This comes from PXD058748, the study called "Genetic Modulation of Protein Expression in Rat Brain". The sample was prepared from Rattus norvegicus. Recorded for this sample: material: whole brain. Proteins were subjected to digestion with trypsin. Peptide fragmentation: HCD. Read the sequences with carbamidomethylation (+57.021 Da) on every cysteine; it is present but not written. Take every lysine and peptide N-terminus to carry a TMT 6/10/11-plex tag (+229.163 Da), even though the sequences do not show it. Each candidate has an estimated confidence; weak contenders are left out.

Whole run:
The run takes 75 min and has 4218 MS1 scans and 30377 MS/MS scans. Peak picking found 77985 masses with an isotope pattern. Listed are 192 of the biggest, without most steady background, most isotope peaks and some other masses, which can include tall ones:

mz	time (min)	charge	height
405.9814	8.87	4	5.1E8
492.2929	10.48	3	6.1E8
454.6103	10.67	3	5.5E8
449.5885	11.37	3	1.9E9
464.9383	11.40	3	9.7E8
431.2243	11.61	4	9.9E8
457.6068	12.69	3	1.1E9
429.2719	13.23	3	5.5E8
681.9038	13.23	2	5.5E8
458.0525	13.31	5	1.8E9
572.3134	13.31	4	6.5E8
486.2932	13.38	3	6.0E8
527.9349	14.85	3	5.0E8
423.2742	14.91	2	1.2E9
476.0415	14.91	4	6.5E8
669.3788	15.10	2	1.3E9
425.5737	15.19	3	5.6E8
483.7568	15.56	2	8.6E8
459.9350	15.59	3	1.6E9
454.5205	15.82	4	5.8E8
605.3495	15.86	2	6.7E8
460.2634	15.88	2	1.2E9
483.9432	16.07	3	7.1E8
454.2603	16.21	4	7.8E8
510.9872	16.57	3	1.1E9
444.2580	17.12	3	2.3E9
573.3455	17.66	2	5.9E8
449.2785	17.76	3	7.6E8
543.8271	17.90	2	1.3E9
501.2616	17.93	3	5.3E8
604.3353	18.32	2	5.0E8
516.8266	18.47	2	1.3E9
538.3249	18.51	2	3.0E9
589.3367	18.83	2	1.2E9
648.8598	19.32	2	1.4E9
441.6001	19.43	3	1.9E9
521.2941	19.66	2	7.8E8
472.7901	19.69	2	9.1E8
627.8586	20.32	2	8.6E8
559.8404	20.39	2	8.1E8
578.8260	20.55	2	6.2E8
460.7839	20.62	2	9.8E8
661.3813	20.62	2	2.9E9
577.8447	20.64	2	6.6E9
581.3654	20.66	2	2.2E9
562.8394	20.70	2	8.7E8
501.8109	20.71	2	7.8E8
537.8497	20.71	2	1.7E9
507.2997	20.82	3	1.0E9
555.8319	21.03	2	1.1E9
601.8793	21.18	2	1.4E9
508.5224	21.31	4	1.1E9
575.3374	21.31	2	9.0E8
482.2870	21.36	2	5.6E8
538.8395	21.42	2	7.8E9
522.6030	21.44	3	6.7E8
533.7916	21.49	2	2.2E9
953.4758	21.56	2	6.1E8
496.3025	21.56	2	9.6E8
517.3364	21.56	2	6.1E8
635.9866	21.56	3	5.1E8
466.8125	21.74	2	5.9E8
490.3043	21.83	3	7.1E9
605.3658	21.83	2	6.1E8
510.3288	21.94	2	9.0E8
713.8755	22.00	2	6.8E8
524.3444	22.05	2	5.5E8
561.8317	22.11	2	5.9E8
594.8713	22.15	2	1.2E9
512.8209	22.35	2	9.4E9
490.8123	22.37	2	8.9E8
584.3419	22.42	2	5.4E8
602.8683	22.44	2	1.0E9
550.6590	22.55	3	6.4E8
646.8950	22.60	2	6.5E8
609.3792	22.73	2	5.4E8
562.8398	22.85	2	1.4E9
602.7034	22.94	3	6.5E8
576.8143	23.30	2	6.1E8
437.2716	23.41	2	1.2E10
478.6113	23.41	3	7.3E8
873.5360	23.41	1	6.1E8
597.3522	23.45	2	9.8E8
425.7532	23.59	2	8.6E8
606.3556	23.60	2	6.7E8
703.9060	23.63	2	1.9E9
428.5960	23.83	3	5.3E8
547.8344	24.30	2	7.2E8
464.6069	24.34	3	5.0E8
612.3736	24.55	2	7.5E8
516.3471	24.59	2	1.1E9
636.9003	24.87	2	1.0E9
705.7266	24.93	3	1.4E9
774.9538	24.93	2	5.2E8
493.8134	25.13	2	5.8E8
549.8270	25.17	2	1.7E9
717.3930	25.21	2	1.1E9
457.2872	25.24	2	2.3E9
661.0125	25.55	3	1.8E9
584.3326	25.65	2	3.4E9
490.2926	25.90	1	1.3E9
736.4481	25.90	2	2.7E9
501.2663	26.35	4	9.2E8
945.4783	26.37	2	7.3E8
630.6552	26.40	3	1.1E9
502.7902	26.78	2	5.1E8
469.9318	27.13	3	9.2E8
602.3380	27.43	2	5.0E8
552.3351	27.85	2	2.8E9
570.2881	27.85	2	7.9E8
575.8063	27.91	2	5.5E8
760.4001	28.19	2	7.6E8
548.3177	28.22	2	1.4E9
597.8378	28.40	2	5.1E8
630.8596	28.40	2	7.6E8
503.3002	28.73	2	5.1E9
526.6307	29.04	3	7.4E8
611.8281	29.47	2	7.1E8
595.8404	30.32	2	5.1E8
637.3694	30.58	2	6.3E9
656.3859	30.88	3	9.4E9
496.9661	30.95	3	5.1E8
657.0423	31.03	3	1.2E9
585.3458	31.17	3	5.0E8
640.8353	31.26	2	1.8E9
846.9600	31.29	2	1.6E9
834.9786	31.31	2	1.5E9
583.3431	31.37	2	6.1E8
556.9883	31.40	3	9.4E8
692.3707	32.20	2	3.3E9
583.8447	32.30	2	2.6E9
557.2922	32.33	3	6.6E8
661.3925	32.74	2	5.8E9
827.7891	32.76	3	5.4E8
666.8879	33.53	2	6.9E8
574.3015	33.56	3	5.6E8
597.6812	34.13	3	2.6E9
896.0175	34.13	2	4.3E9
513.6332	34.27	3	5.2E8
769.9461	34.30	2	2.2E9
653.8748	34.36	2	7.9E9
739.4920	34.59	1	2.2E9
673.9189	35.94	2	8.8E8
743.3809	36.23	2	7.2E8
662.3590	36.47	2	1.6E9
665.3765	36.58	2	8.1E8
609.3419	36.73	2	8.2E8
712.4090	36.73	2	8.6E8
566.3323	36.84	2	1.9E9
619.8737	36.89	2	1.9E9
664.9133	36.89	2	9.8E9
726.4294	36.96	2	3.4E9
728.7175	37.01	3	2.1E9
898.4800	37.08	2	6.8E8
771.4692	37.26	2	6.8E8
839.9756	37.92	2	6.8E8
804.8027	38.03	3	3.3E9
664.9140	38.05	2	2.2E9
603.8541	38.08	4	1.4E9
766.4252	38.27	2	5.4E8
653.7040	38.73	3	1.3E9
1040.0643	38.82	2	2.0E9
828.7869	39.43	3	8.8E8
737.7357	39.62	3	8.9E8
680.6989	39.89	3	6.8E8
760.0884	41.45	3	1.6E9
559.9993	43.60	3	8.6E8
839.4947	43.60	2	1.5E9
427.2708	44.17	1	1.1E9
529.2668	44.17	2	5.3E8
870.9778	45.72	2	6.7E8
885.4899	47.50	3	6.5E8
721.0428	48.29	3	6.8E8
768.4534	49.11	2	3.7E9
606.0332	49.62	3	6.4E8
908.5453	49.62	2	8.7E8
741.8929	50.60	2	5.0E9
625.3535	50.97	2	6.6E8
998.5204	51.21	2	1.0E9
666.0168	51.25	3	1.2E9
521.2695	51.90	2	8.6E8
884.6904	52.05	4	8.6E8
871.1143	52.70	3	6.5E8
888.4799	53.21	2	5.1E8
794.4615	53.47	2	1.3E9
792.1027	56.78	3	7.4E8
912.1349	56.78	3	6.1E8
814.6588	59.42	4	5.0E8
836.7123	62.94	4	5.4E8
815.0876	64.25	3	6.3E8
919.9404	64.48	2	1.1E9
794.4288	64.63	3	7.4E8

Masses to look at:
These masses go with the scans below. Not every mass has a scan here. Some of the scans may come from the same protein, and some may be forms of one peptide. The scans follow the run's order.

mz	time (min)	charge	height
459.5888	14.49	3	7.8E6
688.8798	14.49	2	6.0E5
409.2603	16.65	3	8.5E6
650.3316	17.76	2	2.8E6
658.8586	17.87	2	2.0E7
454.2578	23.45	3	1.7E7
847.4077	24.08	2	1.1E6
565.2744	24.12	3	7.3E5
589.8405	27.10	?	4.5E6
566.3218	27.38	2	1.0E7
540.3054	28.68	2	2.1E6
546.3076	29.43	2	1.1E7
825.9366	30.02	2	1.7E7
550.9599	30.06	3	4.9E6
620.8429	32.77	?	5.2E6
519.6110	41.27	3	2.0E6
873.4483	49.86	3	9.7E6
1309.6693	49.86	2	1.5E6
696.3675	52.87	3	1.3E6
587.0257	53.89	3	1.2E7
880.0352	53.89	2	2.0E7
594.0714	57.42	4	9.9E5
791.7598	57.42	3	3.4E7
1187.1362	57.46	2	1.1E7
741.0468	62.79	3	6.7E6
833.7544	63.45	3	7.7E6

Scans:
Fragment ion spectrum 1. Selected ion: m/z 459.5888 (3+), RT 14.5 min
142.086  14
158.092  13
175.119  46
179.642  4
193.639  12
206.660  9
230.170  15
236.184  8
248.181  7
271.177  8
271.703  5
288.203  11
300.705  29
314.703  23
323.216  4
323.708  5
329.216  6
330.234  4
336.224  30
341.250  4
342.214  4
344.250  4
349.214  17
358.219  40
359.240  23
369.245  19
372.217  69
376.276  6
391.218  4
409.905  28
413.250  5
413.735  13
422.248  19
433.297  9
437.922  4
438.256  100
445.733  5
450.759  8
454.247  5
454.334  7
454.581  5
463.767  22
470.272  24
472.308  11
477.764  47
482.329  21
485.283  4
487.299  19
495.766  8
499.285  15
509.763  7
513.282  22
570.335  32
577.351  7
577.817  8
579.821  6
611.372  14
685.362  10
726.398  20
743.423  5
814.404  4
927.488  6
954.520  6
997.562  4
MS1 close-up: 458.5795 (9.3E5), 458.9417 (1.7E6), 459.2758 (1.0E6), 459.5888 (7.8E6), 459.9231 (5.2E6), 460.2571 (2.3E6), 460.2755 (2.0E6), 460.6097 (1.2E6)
Best candidate: RLEDM[Oxidation]QALR 99%
Fragment ions: {"158.09": "y1-17", "175.12": "y1", "193.64": "b1^2", "230.17": "cleaved tag", "271.18": "y2-17", "288.20": "y2", "314.70": "b3^2", "342.21": "y3-17", "359.24": "y3", "372.22": "b4^2", "438.26": "precursor-64^3", "445.73": "b5^2", "470.27": "y4-17", "482.33": "b2-17", "487.30": "y4", "509.76": "b6^2", "570.34": "y5-64", "611.37": "b3-17", "685.36": "y6-64", "726.40": "b4-17", "743.42": "b4", "814.40": "y7-64", "927.49": "y8-64", "954.52": "b6-64"}

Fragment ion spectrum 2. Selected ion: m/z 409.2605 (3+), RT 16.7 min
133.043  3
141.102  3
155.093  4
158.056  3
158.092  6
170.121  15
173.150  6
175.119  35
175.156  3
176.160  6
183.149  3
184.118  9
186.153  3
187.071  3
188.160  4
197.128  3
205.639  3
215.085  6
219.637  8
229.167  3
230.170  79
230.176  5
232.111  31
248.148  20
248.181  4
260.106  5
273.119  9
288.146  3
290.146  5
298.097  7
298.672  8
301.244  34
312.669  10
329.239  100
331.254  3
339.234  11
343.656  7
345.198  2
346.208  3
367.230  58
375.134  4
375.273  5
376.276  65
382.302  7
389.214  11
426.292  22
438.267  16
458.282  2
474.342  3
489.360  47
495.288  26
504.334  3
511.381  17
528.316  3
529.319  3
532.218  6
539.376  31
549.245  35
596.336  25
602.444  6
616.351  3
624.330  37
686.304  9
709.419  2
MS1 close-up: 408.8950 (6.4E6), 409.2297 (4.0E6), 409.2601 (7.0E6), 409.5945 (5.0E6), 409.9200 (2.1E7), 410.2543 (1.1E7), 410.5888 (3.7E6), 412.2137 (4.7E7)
Best candidate: HAGEILK 99%
Fragment ions: {"184.12": "b1^2", "219.64": "b2^2", "230.17": "cleaved tag", "248.15": "b3^2", "312.67": "b4^2", "339.23": "a1", "367.23": "b1", "376.28": "y1", "438.27": "b2", "489.36": "y2", "495.29": "b3", "596.34": "a4", "602.44": "y3", "624.33": "b4"}

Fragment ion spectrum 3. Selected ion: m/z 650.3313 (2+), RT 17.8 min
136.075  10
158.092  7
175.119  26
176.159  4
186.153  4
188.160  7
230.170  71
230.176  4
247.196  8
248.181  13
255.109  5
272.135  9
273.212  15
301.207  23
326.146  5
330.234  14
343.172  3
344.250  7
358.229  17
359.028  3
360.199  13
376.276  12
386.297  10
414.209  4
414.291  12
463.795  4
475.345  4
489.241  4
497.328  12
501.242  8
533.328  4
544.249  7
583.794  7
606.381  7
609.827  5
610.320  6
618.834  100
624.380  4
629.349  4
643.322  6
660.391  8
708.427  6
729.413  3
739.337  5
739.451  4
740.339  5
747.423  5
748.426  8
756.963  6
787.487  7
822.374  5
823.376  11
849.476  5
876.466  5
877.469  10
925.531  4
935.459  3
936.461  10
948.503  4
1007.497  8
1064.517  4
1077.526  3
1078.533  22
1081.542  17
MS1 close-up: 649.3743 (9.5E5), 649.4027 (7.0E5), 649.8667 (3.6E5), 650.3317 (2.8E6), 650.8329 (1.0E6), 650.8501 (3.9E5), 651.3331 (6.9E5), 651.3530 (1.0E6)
Best candidate: ALM[Oxidation]YSEANR 99%
Fragment ions: {"136.08": "immonium Y", "158.09": "y1-17", "175.12": "y1", "230.17": "cleaved tag", "272.14": "y2-17", "273.21": "a1", "301.21": "b1", "343.17": "y3-17", "360.20": "y3", "386.30": "a2", "414.29": "b2", "489.24": "y4", "497.33": "b3-64", "533.33": "a3", "660.39": "b4-64", "739.34": "y6", "747.42": "b5-64", "822.37": "y7-64", "876.47": "b6-64", "935.46": "y8-64"}

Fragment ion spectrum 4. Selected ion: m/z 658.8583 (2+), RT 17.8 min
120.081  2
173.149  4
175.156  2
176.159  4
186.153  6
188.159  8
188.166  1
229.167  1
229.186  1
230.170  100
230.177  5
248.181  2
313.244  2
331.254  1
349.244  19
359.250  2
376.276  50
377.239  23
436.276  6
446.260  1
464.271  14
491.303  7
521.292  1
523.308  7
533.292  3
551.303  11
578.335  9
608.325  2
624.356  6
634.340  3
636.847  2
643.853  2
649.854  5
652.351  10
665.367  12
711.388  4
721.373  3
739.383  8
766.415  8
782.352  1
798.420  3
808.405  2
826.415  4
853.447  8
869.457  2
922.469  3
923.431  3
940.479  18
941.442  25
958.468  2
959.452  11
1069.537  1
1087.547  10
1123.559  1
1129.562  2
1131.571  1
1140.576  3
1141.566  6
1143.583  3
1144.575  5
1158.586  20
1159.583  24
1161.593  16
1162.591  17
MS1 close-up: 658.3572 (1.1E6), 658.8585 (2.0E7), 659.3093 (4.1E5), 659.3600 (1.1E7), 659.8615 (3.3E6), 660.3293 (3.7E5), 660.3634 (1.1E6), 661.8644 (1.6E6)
Best candidate: FSSTSSDK 99%
Fragment ions: {"120.08": "immonium F", "230.17": "cleaved tag", "349.24": "a1", "359.25": "y1-17", "376.28": "y1", "377.24": "b1", "436.28": "a2", "446.26": "b2-18", "464.27": "b2", "491.30": "y2", "523.31": "a3", "533.29": "b3-18", "551.30": "b3", "578.34": "y3", "624.36": "a4", "634.34": "b4-18", "649.85": "precursor-18^2", "652.35": "b4", "665.37": "y4", "711.39": "a5", "721.37": "b5-18", "739.38": "b5", "766.42": "y5", "798.42": "a6", "808.41": "b6-18", "826.42": "b6", "853.45": "y6", "922.47": "y7-18", "923.43": "b7-18", "940.48": "y7", "941.44": "b7"}

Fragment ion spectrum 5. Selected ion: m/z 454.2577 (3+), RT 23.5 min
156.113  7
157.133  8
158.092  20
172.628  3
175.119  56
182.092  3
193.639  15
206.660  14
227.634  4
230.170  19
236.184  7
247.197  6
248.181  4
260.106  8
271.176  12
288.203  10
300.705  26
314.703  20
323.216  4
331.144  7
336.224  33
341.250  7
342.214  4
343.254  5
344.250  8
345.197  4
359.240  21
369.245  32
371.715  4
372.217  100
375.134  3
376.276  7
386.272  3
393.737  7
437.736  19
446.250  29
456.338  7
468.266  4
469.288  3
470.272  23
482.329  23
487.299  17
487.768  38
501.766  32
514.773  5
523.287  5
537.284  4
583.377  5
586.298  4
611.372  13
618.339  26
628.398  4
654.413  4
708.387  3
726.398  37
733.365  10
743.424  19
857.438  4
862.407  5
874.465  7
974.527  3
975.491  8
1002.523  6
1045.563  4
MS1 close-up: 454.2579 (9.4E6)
Compared with scan 1, this peptide measures about 15.99 Da lighter. The peaks in common include that scan's b1^2, b3^2, b4, b4^2, y1, y2, y3 and y4. Shifted by that mass, divided by the ion's charge: scan 1's b5^2 to 437.74, b6^2 to 501.77.
Best candidate: RLEDMQALR 99%
Fragment ions: {"158.09": "y1-17", "175.12": "y1", "193.64": "b1^2", "230.17": "cleaved tag", "260.11": "internal-MQ", "271.18": "y2-17", "288.20": "y2", "314.70": "b3^2", "331.14": "internal-MQA", "342.21": "y3-17", "359.24": "y3", "372.22": "b4^2", "375.13": "internal-DMQ", "386.27": "b1", "437.74": "b5^2", "469.29": "y4-18", "470.27": "y4-17", "482.33": "b2-17", "487.30": "y4", "501.77": "b6^2", "537.28": "b7^2", "611.37": "b3-17", "618.34": "y5", "628.40": "b3", "726.40": "b4-17", "733.37": "y6", "743.42": "b4", "857.44": "b5-17", "862.41": "y7", "874.47": "b5", "974.53": "a6", "975.49": "y8", "1002.52": "b6"}

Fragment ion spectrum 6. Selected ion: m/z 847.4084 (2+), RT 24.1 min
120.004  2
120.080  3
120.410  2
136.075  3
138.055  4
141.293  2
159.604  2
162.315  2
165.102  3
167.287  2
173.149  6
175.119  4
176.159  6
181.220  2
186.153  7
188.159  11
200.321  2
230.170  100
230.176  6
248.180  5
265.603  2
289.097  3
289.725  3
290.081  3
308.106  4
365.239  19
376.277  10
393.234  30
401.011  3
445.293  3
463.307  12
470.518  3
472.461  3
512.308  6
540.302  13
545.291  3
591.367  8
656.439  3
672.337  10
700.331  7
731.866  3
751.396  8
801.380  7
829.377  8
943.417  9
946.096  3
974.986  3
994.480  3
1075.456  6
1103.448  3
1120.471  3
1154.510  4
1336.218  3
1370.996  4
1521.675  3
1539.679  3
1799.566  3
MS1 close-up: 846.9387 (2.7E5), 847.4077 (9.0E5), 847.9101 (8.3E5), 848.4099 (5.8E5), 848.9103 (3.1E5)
Best candidate: YFCENCQSK 99%
Fragment ions: {"120.08": "immonium F", "136.08": "immonium Y", "230.17": "cleaved tag", "365.24": "a1", "376.28": "y1", "393.23": "b1", "445.29": "y2-18", "463.31": "y2", "512.31": "a2", "540.30": "b2", "591.37": "y3", "672.34": "a3", "700.33": "b3", "751.40": "y4", "801.38": "a4", "829.38": "b4", "943.42": "b5", "994.48": "y6", "1075.46": "a6", "1103.45": "b6", "1154.51": "y7"}

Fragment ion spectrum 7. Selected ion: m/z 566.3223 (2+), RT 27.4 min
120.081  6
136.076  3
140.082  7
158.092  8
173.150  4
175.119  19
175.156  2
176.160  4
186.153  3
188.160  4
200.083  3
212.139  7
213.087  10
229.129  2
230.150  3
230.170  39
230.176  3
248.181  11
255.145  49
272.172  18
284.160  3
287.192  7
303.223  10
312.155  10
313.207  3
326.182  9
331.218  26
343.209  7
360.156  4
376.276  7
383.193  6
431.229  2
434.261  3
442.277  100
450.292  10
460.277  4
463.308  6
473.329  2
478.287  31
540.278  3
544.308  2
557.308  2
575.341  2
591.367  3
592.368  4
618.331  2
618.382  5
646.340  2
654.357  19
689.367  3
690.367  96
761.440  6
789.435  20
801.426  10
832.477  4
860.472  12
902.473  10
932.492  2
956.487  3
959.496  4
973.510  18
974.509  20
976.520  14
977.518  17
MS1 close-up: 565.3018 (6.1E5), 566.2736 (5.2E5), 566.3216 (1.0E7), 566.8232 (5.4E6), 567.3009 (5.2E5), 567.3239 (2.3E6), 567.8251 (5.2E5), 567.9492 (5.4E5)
Best candidate: TFPDVAPR 99%
Fragment ions: {"120.08": "immonium F", "158.09": "y1-17", "175.12": "y1", "213.09": "internal-PD", "230.17": "cleaved tag", "255.15": "y2-17", "272.17": "y2", "303.22": "a1", "312.16": "internal-PDV", "326.18": "y3-17", "331.22": "b1", "343.21": "y3", "360.16": "internal-FPD", "383.19": "internal-PDVA", "442.28": "y4", "450.29": "a2", "460.28": "b2-18", "478.29": "b2", "540.28": "y5-17", "557.31": "y5", "575.34": "b3", "654.36": "y6", "690.37": "b4", "761.44": "a5", "789.44": "b5", "801.43": "y7", "832.48": "a6", "860.47": "b6"}

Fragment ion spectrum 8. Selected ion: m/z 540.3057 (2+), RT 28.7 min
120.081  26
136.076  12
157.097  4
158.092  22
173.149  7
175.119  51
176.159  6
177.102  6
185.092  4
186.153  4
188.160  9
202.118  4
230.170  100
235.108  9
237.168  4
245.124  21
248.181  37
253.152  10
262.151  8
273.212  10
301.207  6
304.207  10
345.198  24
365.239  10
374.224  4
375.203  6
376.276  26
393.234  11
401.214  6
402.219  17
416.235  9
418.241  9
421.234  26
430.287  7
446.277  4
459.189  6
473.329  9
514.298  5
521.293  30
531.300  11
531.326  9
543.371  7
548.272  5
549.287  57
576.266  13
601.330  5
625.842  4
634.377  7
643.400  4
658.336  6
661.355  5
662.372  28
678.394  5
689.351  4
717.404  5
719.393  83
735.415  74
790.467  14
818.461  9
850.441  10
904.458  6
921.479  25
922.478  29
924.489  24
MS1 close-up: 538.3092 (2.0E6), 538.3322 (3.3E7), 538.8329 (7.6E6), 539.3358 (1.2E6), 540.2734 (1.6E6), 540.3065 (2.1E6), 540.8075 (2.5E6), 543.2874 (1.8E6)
Best candidate: DGFLGVSR 99%
Fragment ions: {"120.08": "immonium F", "157.10": "internal-GV", "158.09": "y1-17", "175.12": "y1", "230.17": "cleaved tag", "245.12": "y2-17", "262.15": "y2", "345.20": "b1", "374.22": "a2", "375.20": "internal-GFLG", "401.21": "y4-17", "402.22": "b2", "418.24": "y4", "514.30": "y5-17", "521.29": "a3", "531.30": "precursor-18^2", "531.33": "y5", "549.29": "b3", "634.38": "a4", "662.37": "b4", "678.39": "y6", "717.40": "y7-18", "719.39": "b5", "735.42": "y7", "790.47": "a6", "818.46": "b6"}

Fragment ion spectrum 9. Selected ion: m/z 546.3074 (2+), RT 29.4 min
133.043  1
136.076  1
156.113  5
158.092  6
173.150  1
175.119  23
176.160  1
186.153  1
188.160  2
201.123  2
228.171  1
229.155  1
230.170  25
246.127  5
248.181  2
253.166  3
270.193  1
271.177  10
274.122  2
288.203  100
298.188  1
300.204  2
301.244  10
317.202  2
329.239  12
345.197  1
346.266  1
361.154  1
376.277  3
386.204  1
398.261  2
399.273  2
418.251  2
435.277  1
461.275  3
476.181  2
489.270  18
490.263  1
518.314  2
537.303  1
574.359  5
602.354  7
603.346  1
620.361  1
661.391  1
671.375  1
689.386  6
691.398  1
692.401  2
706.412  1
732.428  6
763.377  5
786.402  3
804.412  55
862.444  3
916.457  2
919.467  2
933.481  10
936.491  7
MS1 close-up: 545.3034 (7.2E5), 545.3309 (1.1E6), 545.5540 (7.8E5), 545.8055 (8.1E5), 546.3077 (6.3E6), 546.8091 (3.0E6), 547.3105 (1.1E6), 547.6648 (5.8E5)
Best candidate: VCLSDLR 85%; or VCISDLR 15%
Fragment ions under the best match: {"133.04": "immonium C(cam)", "158.09": "y1-17", "175.12": "y1", "201.12": "internal-LS", "230.17": "cleaved tag", "246.13": "internal-CL-28", "270.19": "y2-18", "271.18": "y2-17", "274.12": "internal-CL", "288.20": "y2", "301.24": "a1", "329.24": "b1", "361.15": "internal-CLS", "386.20": "y3-17", "461.28": "a2", "476.18": "internal-CLSD", "489.27": "b2", "490.26": "y4", "537.30": "precursor-18^2", "574.36": "a3", "602.35": "b3", "603.35": "y5", "661.39": "a4", "671.38": "b4-18", "689.39": "b4", "763.38": "y6", "786.40": "b5-18", "804.41": "b5"}

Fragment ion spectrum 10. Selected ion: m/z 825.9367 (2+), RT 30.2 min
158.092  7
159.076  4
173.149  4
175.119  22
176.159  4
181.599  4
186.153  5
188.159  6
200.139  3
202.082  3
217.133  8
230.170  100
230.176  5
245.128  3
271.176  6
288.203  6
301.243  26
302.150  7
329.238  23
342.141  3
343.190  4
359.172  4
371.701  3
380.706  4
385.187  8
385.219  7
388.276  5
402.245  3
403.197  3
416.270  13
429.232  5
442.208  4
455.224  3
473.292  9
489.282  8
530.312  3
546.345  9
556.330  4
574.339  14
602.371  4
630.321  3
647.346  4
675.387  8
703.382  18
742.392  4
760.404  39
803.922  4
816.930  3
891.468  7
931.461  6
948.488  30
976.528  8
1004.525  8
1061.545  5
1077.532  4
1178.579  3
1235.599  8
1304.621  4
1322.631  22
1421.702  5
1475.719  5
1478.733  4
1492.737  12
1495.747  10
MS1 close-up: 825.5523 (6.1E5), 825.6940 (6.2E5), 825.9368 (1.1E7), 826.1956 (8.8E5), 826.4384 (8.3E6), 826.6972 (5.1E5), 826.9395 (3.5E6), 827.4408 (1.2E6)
Best candidate: VSGTEGPFGTSNIR 99%
Fragment ions: {"158.09": "y1-17", "159.08": "internal-GT", "175.12": "y1", "202.08": "internal-SN", "217.13": "internal-PF-28", "230.17": "cleaved tag", "245.13": "internal-PF", "271.18": "y2-17", "288.20": "y2", "301.24": "a1", "302.15": "internal-GPF", "329.24": "b1", "359.17": "internal-GPFG", "385.22": "y3-17", "388.28": "a2", "402.25": "y3", "403.20": "internal-PFGT", "416.27": "b2", "473.29": "b3", "489.28": "y4", "546.35": "a4", "556.33": "b4-18", "574.34": "b4", "630.32": "y6-17", "647.35": "y6", "675.39": "a5", "703.38": "b5", "742.39": "b6-18", "760.40": "b6", "816.93": "precursor-18^2", "891.47": "y8", "931.46": "y9-17", "948.49": "y9", "976.53": "a8", "1004.53": "b8", "1061.55": "b9", "1077.53": "y10", "1178.58": "y11", "1235.60": "y12", "1304.62": "y13-18", "1322.63": "y13"}

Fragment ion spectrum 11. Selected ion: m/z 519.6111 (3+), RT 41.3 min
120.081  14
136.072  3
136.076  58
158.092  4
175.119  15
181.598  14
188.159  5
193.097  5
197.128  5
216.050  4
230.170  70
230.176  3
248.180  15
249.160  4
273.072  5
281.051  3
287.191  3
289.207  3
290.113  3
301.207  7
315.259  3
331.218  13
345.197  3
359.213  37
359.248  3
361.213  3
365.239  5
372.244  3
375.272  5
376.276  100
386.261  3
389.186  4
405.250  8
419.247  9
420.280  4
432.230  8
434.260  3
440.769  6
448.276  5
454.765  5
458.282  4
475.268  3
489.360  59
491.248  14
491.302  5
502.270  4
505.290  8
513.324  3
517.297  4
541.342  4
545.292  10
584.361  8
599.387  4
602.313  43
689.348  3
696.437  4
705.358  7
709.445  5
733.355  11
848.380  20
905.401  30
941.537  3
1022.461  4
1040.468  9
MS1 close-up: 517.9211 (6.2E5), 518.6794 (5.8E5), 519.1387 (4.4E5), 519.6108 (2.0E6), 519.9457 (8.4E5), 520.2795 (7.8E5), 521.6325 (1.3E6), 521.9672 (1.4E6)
Best candidate: EWGMDGYIK 99%
Fragment ions: {"136.08": "immonium Y", "230.17": "cleaved tag", "331.22": "a1", "359.21": "b1", "359.25": "y1-17", "376.28": "y1", "489.36": "y2", "517.30": "a2", "545.29": "b2", "602.31": "b3", "705.36": "a4", "709.45": "y4", "733.36": "b4", "848.38": "b5", "905.40": "b6"}

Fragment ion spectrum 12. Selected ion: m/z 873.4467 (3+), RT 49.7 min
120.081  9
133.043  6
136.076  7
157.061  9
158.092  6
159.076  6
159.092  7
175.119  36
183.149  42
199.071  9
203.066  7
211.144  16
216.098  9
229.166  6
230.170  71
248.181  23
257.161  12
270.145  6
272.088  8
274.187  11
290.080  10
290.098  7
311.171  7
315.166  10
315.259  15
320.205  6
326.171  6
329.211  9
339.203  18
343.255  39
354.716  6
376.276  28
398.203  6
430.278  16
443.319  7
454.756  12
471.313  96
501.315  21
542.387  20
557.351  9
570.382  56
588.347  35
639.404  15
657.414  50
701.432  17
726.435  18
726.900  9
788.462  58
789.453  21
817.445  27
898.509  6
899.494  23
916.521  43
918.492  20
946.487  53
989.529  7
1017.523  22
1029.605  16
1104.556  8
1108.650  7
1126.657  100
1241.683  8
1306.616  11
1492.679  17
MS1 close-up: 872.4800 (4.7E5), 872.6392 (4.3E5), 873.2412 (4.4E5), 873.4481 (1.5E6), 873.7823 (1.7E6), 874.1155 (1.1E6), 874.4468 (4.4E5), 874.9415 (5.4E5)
Best candidate: LQVSCEASSDADPLQSLSAGVVR 99%
Fragment ions: {"133.04": "immonium C(cam)", "158.09": "y1-17", "159.08": "internal-AS", "175.12": "y1", "183.15": "internal-PL-28", "203.07": "internal-SD", "211.14": "internal-PL", "216.10": "internal-QS", "230.17": "cleaved tag", "257.16": "y2-17", "272.09": "internal-SSD-18", "274.19": "y2", "290.08": "internal-CE", "290.10": "internal-SSD", "315.17": "internal-QVS", "315.26": "a1", "326.17": "internal-DPL", "339.20": "internal-PLQ", "343.26": "b1", "430.28": "y4", "443.32": "a2", "471.31": "b2", "501.32": "y5", "542.39": "a3", "570.38": "b3", "588.35": "y6", "639.40": "b4-18", "657.41": "b4", "701.43": "y7", "788.46": "y8", "789.45": "a5", "817.45": "b5", "898.51": "y9-18", "899.49": "y9-17", "916.52": "y9", "918.49": "a6", "946.49": "b6", "989.53": "a7", "1017.52": "b7", "1029.61": "y10", "1104.56": "b8", "1108.65": "y11-18", "1126.66": "y11", "1241.68": "y12", "1306.62": "b10", "1492.68": "b12"}

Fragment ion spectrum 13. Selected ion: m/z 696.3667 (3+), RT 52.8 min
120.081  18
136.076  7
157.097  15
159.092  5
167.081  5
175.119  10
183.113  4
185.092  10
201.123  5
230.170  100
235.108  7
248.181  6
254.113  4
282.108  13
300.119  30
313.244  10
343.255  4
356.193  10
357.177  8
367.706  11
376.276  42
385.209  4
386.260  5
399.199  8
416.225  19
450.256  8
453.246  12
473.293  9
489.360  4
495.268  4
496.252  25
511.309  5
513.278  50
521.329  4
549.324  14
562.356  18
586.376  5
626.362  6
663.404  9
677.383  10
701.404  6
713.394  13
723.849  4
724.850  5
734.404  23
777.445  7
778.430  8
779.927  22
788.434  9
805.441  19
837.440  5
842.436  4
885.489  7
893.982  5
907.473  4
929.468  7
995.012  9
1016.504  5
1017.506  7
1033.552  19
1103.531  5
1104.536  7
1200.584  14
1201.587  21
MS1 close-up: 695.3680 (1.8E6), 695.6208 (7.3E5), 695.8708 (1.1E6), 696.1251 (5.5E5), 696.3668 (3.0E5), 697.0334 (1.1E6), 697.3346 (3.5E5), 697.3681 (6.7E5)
Best candidate: YGVQGALDFEDTWK 99%
Fragment ions: {"120.08": "immonium F", "136.08": "immonium Y", "159.09": "immonium W", "230.17": "cleaved tag", "356.19": "internal-VQGA", "357.18": "internal-GALD", "376.28": "y1", "450.26": "b2", "521.33": "a3", "549.32": "b3", "562.36": "y2", "663.40": "y3", "677.38": "b4", "734.40": "b5", "777.45": "a6", "778.43": "y4", "805.44": "b6", "907.47": "y5", "1033.55": "b8"}

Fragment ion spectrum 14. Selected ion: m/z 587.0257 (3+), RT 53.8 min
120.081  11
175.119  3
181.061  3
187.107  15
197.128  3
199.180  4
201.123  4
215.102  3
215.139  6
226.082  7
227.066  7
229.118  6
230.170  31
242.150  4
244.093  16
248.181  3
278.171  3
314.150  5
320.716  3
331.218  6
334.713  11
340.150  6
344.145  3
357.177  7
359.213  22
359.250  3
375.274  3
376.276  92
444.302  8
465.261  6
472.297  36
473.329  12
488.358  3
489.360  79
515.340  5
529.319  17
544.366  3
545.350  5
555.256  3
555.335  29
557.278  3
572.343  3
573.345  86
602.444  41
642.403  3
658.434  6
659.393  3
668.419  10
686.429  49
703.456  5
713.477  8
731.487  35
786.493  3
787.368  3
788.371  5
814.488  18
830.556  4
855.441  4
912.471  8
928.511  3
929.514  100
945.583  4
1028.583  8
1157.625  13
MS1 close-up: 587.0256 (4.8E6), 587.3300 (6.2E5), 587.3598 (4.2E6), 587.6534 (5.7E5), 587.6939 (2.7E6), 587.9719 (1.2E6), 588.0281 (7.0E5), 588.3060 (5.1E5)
Best candidate: ELTLQDVELLK 99%
Fragment ions: {"187.11": "internal-DV-28", "197.13": "internal-LT-18", "201.12": "internal-VE-28", "215.10": "internal-DV", "215.14": "internal-LT", "229.12": "internal-VE", "230.17": "cleaved tag", "242.15": "internal-LQ", "244.09": "internal-QD", "331.22": "a1", "344.15": "internal-DVE", "357.18": "internal-LQD", "359.21": "b1", "359.25": "y1-17", "376.28": "y1", "444.30": "a2", "472.30": "b2", "489.36": "y2", "545.35": "a3", "555.34": "b3-18", "573.35": "b3", "602.44": "y3", "658.43": "a4", "668.42": "b4-18", "686.43": "b4", "713.48": "y4-18", "731.49": "y4", "786.49": "a5", "814.49": "b5", "830.56": "y5", "929.51": "b6", "945.58": "y6", "1028.58": "b7", "1157.63": "b8"}

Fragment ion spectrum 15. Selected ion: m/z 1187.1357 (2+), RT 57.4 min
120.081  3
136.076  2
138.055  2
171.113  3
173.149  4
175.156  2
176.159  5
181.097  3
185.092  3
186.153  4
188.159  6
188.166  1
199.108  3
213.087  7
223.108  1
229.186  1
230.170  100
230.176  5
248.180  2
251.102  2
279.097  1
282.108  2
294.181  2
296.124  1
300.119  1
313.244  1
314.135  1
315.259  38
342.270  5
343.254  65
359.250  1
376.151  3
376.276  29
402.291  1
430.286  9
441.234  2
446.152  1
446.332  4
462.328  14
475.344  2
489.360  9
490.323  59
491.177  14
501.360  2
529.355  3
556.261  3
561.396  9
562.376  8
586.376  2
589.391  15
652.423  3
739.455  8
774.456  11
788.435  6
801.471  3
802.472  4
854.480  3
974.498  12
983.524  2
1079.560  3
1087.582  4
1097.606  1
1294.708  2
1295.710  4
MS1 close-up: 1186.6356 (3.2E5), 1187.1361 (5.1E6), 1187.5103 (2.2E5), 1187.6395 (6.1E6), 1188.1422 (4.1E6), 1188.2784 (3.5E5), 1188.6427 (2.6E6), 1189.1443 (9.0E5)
Best candidate: IFVPDYDPTIEDSYLK 99%
Fragment ions: {"120.08": "immonium F", "136.08": "immonium Y", "171.11": "internal-PT-28", "181.10": "internal-PT-18", "185.09": "internal-PD-28", "199.11": "internal-PT", "213.09": "internal-PD", "223.11": "internal-SY-28", "230.17": "cleaved tag", "251.10": "internal-SY", "279.10": "internal-DY", "296.12": "internal-DPT-18", "314.14": "internal-DPT", "315.26": "a1", "343.25": "b1", "359.25": "y1-17", "376.15": "internal-PDY", "376.28": "y1", "441.23": "internal-PTIE", "462.33": "a2", "489.36": "y2", "490.32": "b2", "491.18": "internal-PDYD", "556.26": "internal-PTIED", "561.40": "a3", "589.39": "b3", "652.42": "y3", "739.46": "y4", "801.47": "b5", "854.48": "y5", "983.52": "y6", "1079.56": "b7", "1294.71": "y9"}

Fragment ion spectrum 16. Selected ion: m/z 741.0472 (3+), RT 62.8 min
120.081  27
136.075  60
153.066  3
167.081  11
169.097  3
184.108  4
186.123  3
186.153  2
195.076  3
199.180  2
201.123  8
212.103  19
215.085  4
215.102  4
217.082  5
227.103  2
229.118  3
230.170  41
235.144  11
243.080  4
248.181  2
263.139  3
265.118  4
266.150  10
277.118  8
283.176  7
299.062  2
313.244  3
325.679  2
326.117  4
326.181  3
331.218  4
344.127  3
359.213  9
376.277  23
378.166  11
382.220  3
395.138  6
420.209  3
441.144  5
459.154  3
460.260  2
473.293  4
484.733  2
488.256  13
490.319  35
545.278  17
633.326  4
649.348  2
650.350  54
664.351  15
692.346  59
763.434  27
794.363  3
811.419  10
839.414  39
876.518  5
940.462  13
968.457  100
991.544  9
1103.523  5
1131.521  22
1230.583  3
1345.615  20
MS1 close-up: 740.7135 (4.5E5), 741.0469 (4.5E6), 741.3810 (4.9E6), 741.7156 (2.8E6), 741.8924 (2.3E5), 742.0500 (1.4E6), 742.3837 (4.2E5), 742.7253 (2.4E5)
Best candidate: EEGFFEYVDILCNK 99%
Fragment ions: {"120.08": "immonium F", "136.08": "immonium Y", "201.12": "internal-DI-28", "215.10": "internal-VD", "229.12": "internal-DI", "230.17": "cleaved tag", "235.14": "internal-YV-28", "263.14": "internal-YV", "277.12": "internal-FE", "325.68": "y3^2", "331.22": "a1", "359.21": "b1", "376.28": "y1", "378.17": "internal-YVD", "382.22": "y4^2", "460.26": "a2", "473.29": "y2-17", "488.26": "b2", "490.32": "y2", "545.28": "b3", "633.33": "y3-17", "650.35": "y3", "664.35": "a4", "692.35": "b4", "763.43": "y4", "811.42": "a5", "839.41": "b5", "876.52": "y5", "940.46": "a6", "968.46": "b6", "991.54": "y6", "1103.52": "a7", "1131.52": "b7", "1230.58": "b8", "1345.62": "b9"}

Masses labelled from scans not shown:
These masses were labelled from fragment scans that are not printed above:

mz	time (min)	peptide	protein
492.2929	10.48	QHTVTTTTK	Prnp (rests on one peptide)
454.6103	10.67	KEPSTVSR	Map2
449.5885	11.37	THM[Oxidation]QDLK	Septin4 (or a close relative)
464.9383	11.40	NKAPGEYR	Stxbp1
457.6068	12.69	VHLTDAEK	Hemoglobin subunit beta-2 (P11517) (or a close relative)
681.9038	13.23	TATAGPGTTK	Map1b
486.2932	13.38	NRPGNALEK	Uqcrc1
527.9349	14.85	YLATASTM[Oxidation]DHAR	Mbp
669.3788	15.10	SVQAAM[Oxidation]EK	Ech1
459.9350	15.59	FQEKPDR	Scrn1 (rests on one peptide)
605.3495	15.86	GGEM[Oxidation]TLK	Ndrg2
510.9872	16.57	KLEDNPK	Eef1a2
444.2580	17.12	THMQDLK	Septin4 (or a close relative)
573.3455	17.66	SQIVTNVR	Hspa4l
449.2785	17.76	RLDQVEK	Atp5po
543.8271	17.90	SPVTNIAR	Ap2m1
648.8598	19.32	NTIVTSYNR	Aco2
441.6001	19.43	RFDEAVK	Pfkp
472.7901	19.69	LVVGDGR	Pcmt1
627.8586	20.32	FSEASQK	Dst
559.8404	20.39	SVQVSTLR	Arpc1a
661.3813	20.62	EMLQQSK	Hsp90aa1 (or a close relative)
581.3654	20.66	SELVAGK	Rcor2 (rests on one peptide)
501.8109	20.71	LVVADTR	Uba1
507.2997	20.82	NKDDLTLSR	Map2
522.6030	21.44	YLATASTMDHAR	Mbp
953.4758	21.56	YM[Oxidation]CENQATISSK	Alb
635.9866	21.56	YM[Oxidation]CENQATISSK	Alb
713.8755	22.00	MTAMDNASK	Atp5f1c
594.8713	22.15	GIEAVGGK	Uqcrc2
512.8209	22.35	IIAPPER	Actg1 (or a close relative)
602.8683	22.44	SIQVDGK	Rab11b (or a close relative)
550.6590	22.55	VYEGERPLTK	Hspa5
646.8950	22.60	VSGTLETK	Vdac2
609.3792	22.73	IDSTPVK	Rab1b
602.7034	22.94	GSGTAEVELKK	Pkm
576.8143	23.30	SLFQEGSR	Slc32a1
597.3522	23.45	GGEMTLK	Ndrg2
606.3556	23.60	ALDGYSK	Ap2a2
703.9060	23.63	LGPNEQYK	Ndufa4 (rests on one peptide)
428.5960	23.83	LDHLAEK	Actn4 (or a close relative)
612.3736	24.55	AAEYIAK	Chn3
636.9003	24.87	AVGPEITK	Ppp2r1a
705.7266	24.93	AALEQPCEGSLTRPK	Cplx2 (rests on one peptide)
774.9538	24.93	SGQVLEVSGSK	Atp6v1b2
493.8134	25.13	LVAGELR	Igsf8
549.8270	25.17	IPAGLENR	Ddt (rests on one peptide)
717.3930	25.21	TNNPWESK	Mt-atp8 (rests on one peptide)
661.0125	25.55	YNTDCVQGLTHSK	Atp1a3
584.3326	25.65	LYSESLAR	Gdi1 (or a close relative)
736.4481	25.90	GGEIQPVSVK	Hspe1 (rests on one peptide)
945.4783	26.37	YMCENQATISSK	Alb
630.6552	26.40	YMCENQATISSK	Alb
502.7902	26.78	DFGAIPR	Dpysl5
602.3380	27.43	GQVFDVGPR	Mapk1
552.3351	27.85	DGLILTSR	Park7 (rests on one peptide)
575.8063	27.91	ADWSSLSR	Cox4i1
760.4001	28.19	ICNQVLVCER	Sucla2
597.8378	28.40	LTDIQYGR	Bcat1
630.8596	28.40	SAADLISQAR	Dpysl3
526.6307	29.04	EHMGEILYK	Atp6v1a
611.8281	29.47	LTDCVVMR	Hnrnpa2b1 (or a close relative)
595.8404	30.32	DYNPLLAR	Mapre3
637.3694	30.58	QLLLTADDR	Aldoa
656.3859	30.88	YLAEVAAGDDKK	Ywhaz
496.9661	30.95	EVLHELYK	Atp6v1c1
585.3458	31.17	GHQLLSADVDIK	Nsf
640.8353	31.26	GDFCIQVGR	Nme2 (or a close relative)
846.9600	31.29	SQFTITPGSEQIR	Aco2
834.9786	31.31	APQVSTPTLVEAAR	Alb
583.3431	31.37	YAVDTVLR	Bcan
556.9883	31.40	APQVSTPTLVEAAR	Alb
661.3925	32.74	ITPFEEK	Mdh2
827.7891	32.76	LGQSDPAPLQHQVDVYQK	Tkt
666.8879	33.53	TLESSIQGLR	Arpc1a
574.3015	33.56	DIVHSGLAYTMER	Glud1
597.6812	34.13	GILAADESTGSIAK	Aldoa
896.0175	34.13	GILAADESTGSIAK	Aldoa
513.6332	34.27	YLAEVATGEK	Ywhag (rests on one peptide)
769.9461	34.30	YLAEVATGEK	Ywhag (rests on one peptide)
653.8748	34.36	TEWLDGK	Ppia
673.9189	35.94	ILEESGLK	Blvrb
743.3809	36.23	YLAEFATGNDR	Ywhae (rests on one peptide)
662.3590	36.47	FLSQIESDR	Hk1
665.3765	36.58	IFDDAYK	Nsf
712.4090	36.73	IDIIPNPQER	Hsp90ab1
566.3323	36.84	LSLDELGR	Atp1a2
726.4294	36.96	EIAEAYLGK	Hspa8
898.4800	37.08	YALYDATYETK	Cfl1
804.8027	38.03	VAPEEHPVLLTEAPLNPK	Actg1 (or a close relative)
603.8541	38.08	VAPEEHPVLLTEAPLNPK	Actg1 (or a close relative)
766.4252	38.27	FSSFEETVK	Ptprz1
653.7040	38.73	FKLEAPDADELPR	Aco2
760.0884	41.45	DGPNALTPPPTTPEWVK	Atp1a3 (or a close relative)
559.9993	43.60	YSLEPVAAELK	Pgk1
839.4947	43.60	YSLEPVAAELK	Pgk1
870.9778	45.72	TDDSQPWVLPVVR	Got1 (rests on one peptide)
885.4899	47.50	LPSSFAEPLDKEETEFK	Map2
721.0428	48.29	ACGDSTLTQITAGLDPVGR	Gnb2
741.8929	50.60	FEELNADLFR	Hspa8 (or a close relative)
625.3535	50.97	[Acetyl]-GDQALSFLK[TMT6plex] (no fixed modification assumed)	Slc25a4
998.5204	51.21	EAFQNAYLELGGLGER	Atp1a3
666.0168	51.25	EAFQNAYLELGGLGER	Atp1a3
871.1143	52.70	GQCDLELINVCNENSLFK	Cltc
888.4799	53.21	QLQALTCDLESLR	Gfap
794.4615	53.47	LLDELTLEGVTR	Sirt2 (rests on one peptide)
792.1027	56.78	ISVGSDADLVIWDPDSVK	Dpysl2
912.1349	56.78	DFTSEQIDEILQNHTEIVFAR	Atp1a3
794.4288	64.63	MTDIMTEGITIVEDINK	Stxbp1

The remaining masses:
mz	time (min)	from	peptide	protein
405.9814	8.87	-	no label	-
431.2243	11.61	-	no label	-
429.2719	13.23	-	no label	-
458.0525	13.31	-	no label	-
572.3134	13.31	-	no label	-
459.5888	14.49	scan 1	RLEDM[Oxidation]QALR	Mink1
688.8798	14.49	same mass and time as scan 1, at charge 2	RLEDM[Oxidation]QALR	Mink1
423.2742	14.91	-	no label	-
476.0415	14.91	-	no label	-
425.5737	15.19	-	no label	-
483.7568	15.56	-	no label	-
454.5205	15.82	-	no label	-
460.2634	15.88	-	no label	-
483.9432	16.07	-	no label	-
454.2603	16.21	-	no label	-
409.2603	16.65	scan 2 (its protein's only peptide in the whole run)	HAGEILK	Slitrk2 (rests on one peptide)
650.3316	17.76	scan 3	ALM[Oxidation]YSEANR	Birc6
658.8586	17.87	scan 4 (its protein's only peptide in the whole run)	FSSTSSDK	Synrg (rests on one peptide)
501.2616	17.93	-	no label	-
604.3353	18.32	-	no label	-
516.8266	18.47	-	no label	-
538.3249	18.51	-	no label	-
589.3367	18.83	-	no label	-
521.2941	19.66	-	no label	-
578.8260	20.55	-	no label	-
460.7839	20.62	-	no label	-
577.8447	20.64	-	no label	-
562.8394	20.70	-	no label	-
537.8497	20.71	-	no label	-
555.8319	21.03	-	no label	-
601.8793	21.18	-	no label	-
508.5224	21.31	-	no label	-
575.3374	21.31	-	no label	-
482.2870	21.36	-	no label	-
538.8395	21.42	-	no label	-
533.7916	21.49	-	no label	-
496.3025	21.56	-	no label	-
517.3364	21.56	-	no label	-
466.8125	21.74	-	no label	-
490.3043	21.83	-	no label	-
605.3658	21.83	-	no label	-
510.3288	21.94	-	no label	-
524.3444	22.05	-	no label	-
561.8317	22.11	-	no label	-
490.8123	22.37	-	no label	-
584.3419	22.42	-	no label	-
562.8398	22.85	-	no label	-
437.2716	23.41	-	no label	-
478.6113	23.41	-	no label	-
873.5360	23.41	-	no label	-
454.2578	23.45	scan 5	RLEDMQALR	Mink1
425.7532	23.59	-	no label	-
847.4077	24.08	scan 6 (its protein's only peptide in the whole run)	YFCENCQSK	Usp48 (rests on one peptide)
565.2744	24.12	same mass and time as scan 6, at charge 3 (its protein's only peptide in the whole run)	YFCENCQSK	Usp48 (rests on one peptide)
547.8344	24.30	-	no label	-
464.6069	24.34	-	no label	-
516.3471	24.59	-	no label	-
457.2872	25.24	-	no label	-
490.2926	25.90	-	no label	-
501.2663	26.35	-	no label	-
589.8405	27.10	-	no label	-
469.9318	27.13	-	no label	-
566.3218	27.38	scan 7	TFPDVAPR	Nisch
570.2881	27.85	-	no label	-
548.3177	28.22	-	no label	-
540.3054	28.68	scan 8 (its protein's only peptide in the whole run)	DGFLGVSR	Selenon (rests on one peptide)
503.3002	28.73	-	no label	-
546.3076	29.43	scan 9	VCLSDLR	Mgrn1 (or a close relative)
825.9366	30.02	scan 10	VSGTEGPFGTSNIR	Nisch
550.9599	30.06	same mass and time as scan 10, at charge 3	VSGTEGPFGTSNIR	Nisch
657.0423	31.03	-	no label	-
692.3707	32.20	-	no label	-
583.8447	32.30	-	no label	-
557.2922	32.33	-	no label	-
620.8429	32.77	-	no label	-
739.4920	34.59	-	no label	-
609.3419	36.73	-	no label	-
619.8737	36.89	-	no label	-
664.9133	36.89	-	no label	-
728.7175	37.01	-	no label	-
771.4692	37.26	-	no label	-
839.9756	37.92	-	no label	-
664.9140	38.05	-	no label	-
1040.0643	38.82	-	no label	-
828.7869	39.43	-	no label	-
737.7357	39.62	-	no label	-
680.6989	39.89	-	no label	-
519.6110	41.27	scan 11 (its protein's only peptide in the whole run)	EWGMDGYIK	Ctsl (rests on one peptide)
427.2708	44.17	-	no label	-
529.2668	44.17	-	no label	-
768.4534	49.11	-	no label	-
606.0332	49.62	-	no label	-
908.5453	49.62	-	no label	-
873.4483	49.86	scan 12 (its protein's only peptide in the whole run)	LQVSCEASSDADPLQSLSAGVVR	Gon7 (rests on one peptide)
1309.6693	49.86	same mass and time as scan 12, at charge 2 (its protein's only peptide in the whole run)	LQVSCEASSDADPLQSLSAGVVR	Gon7 (rests on one peptide)
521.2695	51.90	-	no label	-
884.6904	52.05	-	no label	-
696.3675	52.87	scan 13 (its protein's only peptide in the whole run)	YGVQGALDFEDTWK	Phyh (rests on one peptide)
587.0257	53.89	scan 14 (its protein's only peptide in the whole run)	ELTLQDVELLK	Trim32 (rests on one peptide)
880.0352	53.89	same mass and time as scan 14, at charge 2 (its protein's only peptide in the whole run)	ELTLQDVELLK	Trim32 (rests on one peptide)
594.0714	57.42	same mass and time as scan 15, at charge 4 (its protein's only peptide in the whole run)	IFVPDYDPTIEDSYLK	Mras (rests on one peptide)
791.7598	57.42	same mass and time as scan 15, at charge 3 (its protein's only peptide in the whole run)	IFVPDYDPTIEDSYLK	Mras (rests on one peptide)
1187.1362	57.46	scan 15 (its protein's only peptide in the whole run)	IFVPDYDPTIEDSYLK	Mras (rests on one peptide)
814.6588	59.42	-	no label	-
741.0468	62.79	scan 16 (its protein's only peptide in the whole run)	EEGFFEYVDILCNK	Samd8 (rests on one peptide)
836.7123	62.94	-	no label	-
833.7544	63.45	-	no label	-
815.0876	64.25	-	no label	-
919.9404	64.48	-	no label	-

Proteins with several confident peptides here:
- Scans 7 and 10: 2 peptides of Nischarin (Nisch, Q4G017). These scans cover residues 103-110 and 193-206 of its 1502 residues.